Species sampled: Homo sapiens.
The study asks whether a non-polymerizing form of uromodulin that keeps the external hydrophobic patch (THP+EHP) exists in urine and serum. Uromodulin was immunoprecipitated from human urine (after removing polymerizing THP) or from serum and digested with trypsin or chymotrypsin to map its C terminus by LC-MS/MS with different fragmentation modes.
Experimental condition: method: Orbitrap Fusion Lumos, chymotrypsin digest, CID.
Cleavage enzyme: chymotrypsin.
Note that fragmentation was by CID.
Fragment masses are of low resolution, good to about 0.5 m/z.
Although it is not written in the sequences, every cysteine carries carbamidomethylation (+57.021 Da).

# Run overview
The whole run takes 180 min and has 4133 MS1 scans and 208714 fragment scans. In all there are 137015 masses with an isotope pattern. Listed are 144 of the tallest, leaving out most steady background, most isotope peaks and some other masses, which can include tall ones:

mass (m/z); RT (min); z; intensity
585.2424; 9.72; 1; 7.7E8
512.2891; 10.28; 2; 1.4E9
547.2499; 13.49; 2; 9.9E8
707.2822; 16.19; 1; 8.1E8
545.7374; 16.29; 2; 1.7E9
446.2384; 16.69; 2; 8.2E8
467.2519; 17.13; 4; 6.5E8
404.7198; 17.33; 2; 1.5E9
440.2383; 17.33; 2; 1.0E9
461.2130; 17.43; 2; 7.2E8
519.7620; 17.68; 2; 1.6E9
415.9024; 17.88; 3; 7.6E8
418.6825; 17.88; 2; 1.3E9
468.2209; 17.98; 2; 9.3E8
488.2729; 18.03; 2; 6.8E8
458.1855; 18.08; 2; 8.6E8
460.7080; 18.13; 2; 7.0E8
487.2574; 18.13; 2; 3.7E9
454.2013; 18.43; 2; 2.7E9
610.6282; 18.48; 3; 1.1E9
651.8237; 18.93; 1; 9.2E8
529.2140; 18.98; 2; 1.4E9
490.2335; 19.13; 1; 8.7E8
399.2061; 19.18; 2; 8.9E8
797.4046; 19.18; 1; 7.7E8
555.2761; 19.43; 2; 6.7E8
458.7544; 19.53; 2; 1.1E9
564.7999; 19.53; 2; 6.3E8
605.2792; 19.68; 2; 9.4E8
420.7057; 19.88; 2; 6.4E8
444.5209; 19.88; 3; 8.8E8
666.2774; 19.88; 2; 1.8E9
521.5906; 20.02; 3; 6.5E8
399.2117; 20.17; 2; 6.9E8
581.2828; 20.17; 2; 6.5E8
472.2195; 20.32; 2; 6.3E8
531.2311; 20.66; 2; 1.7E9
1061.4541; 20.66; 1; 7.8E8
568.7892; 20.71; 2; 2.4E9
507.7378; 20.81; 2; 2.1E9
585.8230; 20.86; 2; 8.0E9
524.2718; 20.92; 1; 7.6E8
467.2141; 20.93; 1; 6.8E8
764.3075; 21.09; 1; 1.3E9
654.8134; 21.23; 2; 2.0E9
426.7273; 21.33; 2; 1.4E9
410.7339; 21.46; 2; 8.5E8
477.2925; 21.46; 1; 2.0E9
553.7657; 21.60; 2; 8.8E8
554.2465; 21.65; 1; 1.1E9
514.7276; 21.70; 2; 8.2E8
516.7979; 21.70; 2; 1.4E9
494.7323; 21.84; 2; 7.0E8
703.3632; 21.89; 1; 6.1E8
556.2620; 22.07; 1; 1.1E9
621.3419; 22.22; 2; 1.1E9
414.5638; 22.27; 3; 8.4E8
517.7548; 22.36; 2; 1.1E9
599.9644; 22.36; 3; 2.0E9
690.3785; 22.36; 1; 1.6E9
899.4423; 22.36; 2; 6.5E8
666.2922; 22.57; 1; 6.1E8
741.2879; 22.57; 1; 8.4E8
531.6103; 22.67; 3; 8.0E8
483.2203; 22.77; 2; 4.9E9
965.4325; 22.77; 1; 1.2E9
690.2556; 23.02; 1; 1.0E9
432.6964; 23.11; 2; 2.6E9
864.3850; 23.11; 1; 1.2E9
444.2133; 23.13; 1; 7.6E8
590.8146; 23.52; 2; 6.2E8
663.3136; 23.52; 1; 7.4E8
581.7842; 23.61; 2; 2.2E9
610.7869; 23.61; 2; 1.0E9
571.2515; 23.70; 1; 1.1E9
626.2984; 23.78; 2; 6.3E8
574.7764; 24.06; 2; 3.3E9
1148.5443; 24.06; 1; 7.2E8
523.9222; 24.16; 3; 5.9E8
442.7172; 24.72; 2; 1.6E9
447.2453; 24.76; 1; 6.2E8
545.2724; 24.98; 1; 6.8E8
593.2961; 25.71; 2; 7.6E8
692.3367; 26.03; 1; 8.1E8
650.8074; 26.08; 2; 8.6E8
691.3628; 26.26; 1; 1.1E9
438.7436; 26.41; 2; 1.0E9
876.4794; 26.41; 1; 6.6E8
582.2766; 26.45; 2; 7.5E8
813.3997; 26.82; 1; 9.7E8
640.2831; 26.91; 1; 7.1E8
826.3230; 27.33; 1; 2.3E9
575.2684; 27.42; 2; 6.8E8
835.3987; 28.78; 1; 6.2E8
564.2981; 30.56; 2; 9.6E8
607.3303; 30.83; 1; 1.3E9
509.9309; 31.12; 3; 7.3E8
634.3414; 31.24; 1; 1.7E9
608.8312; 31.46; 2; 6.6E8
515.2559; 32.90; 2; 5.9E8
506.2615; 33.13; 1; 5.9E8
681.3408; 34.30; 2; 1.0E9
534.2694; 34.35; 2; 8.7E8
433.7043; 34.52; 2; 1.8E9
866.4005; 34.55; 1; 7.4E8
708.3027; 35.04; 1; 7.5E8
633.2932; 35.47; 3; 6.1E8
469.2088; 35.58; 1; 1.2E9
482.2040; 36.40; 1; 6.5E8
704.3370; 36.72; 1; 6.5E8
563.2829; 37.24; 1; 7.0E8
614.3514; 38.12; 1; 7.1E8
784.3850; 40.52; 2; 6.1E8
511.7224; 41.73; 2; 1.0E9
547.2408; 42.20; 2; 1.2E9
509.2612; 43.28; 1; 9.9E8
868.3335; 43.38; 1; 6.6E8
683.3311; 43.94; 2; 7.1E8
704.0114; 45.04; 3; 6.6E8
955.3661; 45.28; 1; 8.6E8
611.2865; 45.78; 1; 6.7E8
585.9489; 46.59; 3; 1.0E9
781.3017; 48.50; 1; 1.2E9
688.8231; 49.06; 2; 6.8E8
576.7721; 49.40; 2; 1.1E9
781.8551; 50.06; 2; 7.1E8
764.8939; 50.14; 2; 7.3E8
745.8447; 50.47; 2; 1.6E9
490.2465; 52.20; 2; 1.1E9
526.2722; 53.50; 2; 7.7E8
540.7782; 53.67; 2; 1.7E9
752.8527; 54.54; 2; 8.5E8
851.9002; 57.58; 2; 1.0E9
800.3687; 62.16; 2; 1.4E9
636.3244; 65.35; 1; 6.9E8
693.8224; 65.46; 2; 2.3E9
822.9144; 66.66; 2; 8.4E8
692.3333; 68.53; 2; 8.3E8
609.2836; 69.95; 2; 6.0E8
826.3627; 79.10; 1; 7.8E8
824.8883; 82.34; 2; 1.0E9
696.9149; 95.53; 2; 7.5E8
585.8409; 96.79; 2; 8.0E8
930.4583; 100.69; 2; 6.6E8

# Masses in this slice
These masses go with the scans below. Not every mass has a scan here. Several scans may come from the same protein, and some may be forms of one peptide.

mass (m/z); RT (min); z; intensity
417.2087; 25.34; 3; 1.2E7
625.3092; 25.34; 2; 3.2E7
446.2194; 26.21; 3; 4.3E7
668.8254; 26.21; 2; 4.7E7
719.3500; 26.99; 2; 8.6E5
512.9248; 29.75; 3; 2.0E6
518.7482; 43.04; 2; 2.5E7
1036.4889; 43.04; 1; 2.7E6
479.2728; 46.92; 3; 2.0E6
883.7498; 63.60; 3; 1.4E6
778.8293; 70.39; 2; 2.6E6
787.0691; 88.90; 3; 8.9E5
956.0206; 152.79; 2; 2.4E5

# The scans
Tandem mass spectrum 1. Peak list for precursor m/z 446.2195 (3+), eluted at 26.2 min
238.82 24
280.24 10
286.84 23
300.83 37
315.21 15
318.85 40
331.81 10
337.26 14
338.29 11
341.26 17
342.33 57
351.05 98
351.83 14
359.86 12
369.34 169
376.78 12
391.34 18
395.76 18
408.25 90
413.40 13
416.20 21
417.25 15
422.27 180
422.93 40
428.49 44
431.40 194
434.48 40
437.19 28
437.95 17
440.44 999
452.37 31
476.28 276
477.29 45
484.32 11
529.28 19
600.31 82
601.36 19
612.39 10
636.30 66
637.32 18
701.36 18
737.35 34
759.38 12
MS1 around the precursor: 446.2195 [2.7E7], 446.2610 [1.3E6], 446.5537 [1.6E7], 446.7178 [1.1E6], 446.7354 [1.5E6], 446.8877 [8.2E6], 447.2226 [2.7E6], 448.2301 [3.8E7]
Matches:
* SRGDLATCPRGF (99%)
Identified fragments:
ion	m/z
y4++	238.82
b6++	300.83
y5++	318.85
b7-H2O++	342.33
b7++	351.05
y6++	369.34
b4	416.20
b8-H2O++	422.27
b8++	431.40
parent-H2O+++	440.44
y8-H2O++	452.37
y4	476.28
y4 iso1	477.29
b6	600.31
b6 iso1	601.36
y5	636.30
y5 iso1	637.32
y6	737.35

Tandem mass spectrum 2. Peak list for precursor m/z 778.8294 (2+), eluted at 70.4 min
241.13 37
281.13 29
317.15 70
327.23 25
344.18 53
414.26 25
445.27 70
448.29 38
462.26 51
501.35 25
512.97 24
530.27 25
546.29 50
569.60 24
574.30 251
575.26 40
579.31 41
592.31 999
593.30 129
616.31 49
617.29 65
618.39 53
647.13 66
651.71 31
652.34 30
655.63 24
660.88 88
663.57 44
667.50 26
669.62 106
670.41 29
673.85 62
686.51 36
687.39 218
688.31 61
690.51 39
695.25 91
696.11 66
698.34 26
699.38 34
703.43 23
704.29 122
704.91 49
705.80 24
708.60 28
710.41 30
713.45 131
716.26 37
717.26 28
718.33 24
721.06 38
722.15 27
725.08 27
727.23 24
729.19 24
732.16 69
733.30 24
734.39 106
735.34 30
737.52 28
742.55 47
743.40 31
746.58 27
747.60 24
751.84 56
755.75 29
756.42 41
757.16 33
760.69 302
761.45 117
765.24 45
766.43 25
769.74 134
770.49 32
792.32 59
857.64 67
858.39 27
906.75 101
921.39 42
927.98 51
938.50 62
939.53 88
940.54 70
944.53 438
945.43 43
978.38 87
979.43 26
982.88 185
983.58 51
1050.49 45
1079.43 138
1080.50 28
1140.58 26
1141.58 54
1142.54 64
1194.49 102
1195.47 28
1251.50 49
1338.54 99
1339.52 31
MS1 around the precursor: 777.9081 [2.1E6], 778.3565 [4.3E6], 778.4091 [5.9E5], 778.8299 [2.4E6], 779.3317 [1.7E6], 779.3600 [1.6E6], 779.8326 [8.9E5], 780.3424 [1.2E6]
Matches:
* FDEDERWTDGSSL (99%)
Identified fragments:
ion	m/z
y10-H2O++	574.30
y6	579.31
b11-H2O++	660.88
b12++	713.45
y7	765.24
y7 iso1	766.43
parent-H2O++	769.74
b6	792.32
y8	921.39
b7	978.38
b7 iso1	979.43
y9	1050.49
b8	1079.43
b8 iso1	1080.50
b9	1194.49
b9 iso1	1195.47
b10	1251.50
b11	1338.54
b11 iso1	1339.52

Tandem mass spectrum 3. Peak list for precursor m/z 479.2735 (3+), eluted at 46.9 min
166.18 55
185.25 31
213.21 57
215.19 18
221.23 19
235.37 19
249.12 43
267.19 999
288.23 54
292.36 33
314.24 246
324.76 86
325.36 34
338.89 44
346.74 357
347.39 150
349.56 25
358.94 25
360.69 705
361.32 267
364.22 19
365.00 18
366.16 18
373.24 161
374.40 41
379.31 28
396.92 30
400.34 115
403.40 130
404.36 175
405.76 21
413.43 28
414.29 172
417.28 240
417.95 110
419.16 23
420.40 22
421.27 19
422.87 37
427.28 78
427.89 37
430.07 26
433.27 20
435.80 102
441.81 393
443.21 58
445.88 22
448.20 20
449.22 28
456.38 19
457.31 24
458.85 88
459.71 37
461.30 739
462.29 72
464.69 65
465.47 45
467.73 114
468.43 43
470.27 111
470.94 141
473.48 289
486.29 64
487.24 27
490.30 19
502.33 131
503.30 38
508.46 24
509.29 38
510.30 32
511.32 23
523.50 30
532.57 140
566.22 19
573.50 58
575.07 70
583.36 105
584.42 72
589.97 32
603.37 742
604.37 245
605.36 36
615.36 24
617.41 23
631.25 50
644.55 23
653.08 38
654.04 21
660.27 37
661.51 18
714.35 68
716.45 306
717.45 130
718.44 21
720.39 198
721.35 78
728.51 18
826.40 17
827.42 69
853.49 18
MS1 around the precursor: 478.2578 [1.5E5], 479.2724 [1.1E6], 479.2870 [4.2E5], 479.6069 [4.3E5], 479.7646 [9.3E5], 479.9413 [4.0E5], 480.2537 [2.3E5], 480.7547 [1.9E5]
Matches:
* TRDLPHITVDRL (99%)
Identified fragments:
ion	m/z
y2	288.23
b6++	360.69
b3	373.24
b3 iso1	374.40
y3	403.40
b7++	417.28
y7++	427.28
b11+++	435.80
b8-H2O++	458.85
b8++	467.73
parent-H2O+++	473.48
b4	486.29
b4 iso1	487.24
y4	502.33
y4 iso1	503.30
y9++	532.57
b5	583.36
y5	603.37
y5 iso1	604.37
y6	716.45
y6 iso1	717.45
b6	720.39
b6 iso1	721.35
y7	853.49

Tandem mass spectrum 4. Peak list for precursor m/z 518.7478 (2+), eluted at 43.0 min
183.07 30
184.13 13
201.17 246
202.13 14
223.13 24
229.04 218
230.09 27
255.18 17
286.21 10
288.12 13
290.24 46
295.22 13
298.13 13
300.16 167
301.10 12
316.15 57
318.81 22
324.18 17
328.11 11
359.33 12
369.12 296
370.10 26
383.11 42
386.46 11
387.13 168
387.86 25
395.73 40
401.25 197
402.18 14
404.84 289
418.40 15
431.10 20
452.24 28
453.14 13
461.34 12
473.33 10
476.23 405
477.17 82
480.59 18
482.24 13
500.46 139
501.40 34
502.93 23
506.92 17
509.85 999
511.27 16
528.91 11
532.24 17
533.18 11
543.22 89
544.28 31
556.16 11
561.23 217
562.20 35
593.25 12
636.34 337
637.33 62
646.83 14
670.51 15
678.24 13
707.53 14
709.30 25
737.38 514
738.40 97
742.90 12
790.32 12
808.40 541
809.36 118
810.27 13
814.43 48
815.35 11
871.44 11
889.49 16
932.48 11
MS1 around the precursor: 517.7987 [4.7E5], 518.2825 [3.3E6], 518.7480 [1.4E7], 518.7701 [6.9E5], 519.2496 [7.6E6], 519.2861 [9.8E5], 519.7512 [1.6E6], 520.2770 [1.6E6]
Relative to scan 1, the neutral mass is about 300.16 Da lighter. The peaks in common include scan 1's y4, y5, y5++, y6 and y6++. Moved by the same mass: scan 1's b6 to 300.16 (b3 here).
Matches:
* DLATCPRGF (99%)
Identified fragments:
ion	m/z
a2	201.17
y2	223.13
b2	229.04
b3	300.16
y5++	318.81
y6++	369.12
b4-H2O	383.11
y7-H2O++	395.73
b4	401.25
b4 iso1	402.18
y7++	404.84
y8-H2O++	452.24
y4	476.23
y4 iso1	477.17
parent-H2O++	509.85
b5-H2O	543.22
b5-H2O iso1	544.28
b5	561.23
b5 iso1	562.20
y5	636.34
y5 iso1	637.33
y6	737.38
y6 iso1	738.40
y7	808.40
y7 iso1	809.36
b7	814.43
b7 iso1	815.35

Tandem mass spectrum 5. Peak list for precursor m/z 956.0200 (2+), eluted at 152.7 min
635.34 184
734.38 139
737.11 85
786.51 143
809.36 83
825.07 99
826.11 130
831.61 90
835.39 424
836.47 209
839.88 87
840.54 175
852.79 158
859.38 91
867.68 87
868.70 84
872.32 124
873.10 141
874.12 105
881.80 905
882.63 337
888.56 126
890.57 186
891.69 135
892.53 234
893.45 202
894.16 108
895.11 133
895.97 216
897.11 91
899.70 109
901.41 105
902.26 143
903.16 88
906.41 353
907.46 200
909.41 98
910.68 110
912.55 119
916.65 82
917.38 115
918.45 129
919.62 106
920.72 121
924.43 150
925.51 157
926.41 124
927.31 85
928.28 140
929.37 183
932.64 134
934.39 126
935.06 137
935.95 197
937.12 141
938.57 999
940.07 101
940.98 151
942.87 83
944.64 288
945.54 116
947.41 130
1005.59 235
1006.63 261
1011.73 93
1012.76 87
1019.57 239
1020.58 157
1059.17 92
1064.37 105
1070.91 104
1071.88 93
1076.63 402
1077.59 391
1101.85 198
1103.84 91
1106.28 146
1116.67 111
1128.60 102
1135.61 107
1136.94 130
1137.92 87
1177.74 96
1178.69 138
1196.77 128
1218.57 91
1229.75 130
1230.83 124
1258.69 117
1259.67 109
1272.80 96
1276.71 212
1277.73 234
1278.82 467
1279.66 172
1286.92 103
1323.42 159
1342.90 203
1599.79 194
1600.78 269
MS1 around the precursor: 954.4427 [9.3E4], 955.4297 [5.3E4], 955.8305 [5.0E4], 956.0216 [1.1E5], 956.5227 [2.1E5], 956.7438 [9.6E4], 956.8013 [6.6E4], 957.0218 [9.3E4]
Matches:
* IVVGPTDPILATVGEN[+0.9840]TTL (85%)
Identified fragments:
ion	m/z
y6	635.34
y7	734.38
y8	835.39
y8 iso1	836.47
b9	892.53
y9	906.41
y9 iso1	907.46
b10	1005.59
y10	1019.57
y10 iso1	1020.58
b11	1076.63
b12	1177.74
y12	1229.75
y12 iso1	1230.83
b13-H2O	1258.69
b13-H2O iso1	1259.67
b13	1276.71
y16	1599.79

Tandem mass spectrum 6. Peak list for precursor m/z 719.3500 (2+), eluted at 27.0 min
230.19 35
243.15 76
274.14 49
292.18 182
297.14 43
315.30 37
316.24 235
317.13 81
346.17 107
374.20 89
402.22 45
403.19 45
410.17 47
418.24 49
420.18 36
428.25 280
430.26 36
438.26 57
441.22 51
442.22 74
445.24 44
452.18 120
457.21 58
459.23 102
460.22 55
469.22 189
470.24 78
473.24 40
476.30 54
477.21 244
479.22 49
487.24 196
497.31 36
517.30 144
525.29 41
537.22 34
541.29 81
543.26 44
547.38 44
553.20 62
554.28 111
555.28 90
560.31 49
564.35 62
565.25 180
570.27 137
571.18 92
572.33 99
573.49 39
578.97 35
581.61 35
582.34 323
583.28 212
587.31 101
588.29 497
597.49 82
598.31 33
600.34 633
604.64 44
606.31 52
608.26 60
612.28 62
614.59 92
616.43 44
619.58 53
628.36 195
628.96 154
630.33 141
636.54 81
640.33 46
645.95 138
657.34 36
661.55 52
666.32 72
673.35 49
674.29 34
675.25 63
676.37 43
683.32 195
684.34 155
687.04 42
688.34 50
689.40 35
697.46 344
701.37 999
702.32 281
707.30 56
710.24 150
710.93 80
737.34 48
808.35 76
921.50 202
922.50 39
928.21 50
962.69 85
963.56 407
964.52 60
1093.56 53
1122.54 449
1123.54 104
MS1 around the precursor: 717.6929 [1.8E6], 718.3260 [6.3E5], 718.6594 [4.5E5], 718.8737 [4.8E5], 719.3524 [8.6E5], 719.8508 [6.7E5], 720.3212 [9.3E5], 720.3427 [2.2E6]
Against scan 1, this peptide measures about 101.05 Da heavier. Recurring here: scan 1's y4, y5 and y6. Shifted by that mass: scan 1's b4 to 517.30 (b5 here), b6 to 701.37 (b7 here).
Matches:
* TSRGDLATCPRGF (99%)
Identified fragments:
ion	m/z
a4	374.20
b4	402.22
y4-NH3	459.23
y4	476.30
b5	517.30
b6-H2O	612.28
b6	630.33
y5	636.54
b7-H2O	683.32
b7	701.37
b7 iso1	702.32
parent-H2O++	710.24
y6	737.34
y7	808.35
y8	921.50
y8 iso1	922.50
y10	1093.56

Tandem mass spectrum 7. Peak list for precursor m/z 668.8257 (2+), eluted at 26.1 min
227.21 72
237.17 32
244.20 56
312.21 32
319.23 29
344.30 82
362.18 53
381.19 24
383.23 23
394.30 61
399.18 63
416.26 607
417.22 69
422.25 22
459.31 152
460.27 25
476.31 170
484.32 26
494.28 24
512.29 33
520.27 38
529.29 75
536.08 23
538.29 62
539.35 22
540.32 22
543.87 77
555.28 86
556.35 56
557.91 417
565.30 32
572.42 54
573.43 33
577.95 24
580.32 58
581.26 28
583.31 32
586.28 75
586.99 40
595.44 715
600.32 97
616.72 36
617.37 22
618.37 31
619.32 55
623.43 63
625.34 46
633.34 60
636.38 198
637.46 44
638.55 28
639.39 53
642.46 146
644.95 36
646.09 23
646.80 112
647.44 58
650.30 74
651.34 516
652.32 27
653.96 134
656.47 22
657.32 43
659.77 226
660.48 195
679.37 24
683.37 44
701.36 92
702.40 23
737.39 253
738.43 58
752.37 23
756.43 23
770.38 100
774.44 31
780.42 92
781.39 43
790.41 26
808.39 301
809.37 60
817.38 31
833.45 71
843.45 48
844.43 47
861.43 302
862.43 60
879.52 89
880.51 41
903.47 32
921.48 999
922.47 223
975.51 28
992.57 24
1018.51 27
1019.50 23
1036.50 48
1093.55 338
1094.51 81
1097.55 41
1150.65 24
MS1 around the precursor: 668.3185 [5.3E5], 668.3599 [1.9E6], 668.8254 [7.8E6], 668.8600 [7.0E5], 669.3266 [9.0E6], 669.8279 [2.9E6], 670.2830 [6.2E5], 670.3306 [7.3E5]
The same neutral mass as scan 1, at another charge and at about the same time. Shared peaks include that scan's b4, b6, y4, y5 and y6.
Matches:
* SRGDLATCPRGF (99%)
Identified fragments:
ion	m/z
b2-NH3	227.21
b2	244.20
y3-NH3	362.18
b4-NH3	399.18
b4	416.26
b4 iso1	417.22
y4-NH3	459.31
y4-NH3 iso1	460.27
y4	476.31
b5-NH3	512.29
b5	529.29
b10++	557.91
b6-NH3	583.31
b6	600.32
y5-NH3	619.32
y5	636.38
y5 iso1	637.46
parent-H2O++	659.77
b7-H2O	683.37
b7	701.36
b7 iso1	702.40
y6	737.39
y6 iso1	738.43
y7-H2O	790.41
y7	808.39
y7 iso1	809.37
a8	833.45
b8-H2O	843.45
b8	861.43
b8 iso1	862.43
y8-H2O	903.47
y8	921.48
y8 iso1	922.47
y9-H2O	1018.51
y9	1036.50
y10	1093.55
y10 iso1	1094.51
b10-NH3	1097.55

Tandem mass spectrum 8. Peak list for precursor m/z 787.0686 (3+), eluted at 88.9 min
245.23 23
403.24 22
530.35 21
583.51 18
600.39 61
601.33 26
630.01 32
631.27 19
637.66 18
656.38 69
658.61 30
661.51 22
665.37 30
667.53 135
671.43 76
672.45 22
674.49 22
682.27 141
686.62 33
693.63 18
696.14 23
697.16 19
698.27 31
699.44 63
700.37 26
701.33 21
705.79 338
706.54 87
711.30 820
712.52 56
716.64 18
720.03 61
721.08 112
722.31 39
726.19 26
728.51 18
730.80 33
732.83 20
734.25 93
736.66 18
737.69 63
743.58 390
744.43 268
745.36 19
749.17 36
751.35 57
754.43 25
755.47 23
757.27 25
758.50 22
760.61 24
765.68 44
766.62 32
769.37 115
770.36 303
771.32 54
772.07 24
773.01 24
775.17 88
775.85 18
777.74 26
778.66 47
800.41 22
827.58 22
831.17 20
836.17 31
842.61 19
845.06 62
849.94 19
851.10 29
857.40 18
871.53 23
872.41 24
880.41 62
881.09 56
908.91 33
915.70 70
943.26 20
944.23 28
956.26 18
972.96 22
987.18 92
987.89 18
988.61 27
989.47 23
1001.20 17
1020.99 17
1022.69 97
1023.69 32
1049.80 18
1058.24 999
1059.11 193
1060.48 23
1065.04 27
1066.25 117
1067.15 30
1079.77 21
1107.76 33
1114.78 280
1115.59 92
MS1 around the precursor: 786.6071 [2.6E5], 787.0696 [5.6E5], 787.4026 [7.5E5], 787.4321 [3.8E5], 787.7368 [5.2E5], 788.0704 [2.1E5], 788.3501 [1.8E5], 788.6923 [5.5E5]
Matches:
* DLPGFGNSAPSKEASTEAGRAALL (99%)
Identified fragments:
ion	m/z
y2	245.23
y6	600.39
y6 iso1	601.33
y7	671.43
y7 iso1	672.45
b21+++	682.27
b22+++	705.79
y22+++	711.30
b15-H2O++	721.08
b23+++	743.58
b8-H2O	770.36
y8	800.41
b20++	987.18
y10	988.61
b21++	1022.69
b22++	1058.24
y22++	1066.25
b23++	1114.78

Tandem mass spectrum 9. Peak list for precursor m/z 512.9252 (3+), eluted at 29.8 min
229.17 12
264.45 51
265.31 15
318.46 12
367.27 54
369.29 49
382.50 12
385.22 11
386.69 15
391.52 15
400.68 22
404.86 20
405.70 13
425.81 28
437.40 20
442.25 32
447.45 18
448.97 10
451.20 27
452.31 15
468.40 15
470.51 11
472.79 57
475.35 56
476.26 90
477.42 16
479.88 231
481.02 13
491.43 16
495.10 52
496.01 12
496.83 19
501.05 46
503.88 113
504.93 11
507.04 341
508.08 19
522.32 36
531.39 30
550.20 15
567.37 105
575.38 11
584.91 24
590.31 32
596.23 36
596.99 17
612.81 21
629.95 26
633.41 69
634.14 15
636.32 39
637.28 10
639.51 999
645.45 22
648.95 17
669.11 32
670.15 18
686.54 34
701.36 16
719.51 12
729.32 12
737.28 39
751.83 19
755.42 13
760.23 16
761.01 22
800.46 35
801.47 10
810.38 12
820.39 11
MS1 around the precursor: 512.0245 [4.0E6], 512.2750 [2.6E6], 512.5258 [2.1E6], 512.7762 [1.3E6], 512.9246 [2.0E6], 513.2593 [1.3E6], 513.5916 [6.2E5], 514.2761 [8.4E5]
Compared with scan 6, the neutral mass is about 99.07 Da heavier. The peaks in common include scan 6's y4, y5 and y6. Shifted by that mass: scan 6's b7 to 800.46 (b8 here).
Matches:
* VTSRGDLATCPRGF (99%)
Identified fragments:
ion	m/z
y6++	369.29
b8++	400.68
b9++	451.20
y4	476.26
y4 iso1	477.42
y13+++	479.88
parent-H2O+++	507.04
b10++	531.39
y5	636.32
y5 iso1	637.28
b13++	686.54
y6	737.28
b8	800.46
b8 iso1	801.47

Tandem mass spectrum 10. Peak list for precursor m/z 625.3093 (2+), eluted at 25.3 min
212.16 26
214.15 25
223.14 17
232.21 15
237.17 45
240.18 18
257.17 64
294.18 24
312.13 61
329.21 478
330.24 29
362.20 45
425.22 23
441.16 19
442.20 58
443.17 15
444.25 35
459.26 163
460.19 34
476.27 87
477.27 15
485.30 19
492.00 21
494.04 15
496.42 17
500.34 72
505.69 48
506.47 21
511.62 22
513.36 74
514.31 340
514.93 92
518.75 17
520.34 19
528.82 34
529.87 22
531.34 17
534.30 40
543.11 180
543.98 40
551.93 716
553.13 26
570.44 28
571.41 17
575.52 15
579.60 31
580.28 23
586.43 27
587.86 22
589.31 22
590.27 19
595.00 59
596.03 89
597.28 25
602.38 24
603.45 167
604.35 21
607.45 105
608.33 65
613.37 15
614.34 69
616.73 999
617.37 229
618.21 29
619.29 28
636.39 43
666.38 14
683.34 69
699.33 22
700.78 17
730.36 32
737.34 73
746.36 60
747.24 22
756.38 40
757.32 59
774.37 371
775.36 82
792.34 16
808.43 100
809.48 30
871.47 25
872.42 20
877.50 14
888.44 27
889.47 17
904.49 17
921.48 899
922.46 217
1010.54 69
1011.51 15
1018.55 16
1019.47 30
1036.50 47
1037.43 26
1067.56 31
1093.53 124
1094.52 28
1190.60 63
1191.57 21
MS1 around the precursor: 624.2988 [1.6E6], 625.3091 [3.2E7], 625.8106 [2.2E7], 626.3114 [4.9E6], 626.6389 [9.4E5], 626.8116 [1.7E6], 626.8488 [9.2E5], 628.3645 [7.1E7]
Compared with scan 1, this peptide measures about 87.03 Da lighter. The peaks in common include that scan's y4, y5 and y6. Moved by the same mass: scan 1's b4 to 329.21 (b3 here), b6 to 513.36 (b5 here).
Matches:
* RGDLATCPRGF (99%)
Identified fragments:
ion	m/z
b2	214.15
y2	223.14
b3-NH3	312.13
b3	329.21
y3-NH3	362.20
b4-NH3	425.22
b4	442.20
b4 iso1	443.17
y4-NH3	459.26
y4-NH3 iso1	460.19
y4	476.27
y4 iso1	477.27
b5	513.36
b9++	514.31
b10++	543.11
b6-NH3	597.28
b6	614.34
parent-H2O++	616.73
y5	636.39
y6	737.34
a7	746.36
b7-H2O	756.38
b7-NH3	757.32
b7	774.37
b7 iso1	775.36
y7	808.43
y7 iso1	809.48
b8	871.47
y8	921.48
y8 iso1	922.46
b9-NH3	1010.54
b9-NH3 iso1	1011.51
y9-NH3	1019.47
y9	1036.50
y9 iso1	1037.43
b10-NH3	1067.56
y10	1093.53
y10 iso1	1094.52

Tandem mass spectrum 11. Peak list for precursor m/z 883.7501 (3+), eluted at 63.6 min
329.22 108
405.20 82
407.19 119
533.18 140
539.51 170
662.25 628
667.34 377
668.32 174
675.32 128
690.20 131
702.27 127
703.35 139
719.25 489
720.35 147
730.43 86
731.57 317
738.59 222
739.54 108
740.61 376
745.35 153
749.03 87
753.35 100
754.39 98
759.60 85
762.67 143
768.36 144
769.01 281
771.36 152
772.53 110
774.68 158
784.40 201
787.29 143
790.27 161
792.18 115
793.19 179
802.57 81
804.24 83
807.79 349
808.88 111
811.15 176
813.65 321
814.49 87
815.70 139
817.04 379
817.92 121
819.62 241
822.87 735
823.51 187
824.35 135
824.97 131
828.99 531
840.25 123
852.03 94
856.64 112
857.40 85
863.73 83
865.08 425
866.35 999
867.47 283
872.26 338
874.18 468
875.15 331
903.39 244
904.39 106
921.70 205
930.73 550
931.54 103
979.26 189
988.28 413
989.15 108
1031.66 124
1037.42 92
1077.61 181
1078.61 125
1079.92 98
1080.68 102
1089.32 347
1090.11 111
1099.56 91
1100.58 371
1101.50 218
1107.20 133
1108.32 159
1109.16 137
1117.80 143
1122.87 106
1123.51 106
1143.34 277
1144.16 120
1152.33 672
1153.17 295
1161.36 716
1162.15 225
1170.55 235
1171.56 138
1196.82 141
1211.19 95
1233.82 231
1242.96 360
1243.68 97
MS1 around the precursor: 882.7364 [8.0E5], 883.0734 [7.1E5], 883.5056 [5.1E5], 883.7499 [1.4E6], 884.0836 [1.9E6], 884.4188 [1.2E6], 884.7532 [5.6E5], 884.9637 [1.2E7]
Matches:
* EKNGKAEDNYKTTPAVLDSDGSYF (99%)
Identified fragments:
ion	m/z
y2	329.22
y6	675.32
b13-H2O++	731.57
b13++	740.61
y7	790.27
b23+++	828.99
b16-H2O++	865.08
b8	872.26
b16++	874.18
y8	903.39
y8 iso1	904.39
b17++	930.73
b18++	988.28
b19++	1031.66
b20++	1089.32
b21++	1117.80
b22++	1161.36
y11	1170.55
y11 iso1	1171.56
y22++	1196.82
b23++	1242.96

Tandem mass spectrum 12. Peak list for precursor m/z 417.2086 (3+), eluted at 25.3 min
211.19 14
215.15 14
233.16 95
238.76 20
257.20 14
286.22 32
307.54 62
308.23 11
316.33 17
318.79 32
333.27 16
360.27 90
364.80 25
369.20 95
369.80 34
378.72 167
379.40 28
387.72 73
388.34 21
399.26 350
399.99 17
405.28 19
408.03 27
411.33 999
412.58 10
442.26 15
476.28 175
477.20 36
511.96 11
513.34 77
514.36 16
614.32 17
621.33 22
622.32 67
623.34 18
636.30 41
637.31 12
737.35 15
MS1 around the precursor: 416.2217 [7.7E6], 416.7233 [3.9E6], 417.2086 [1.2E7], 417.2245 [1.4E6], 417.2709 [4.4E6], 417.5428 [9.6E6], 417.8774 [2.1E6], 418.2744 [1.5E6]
The same neutral mass as scan 10, in a different charge state and at about the same time. The peaks in common include scan 10's b5, b6, y4, y5 and y6.
Matches:
* RGDLATCPRGF (99%)
Identified fragments:
ion	m/z
y5++	318.79
y6-H2O++	360.27
y6++	369.20
b7-H2O++	378.72
b7++	387.72
parent-H2O+++	411.33
y4	476.28
y4 iso1	477.20
b5	513.34
b5 iso1	514.36
b6	614.32
y5	636.30
y5 iso1	637.31
y6	737.35

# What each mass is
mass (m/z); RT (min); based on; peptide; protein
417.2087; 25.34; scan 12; RGDLATCPRGF; RETN
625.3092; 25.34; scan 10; RGDLATCPRGF; RETN
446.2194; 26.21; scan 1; SRGDLATCPRGF; RETN
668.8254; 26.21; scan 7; SRGDLATCPRGF; RETN
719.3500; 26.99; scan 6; TSRGDLATCPRGF; RETN
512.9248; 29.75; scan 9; VTSRGDLATCPRGF; RETN
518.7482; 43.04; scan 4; DLATCPRGF; RETN
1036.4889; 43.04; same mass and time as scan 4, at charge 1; DLATCPRGF; RETN
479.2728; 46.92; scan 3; TRDLPHITVDRL; MMP7
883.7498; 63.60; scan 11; EKNGKAEDNYKTTPAVLDSDGSYF; -
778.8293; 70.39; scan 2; FDEDERWTDGSSL; MMP7
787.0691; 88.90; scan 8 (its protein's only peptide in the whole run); DLPGFGNSAPSKEASTEAGRAALL; ABHD14A (rests on one peptide)
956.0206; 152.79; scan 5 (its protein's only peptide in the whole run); IVVGPTDPILATVGEN[+0.9840]TTL; BTN2A1 (rests on one peptide)

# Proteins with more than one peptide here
- Scans 1, 4, 6, 7, 9, 10 and 12: 5 peptides of Resistin (RETN, Q9HD89). These scans cover residues 54-67 of its 108 residues.
- Scans 2 and 3: 2 peptides of Matrilysin (MMP7, P09237). These scans cover residues 117-128 and 192-204 of its 267 residues.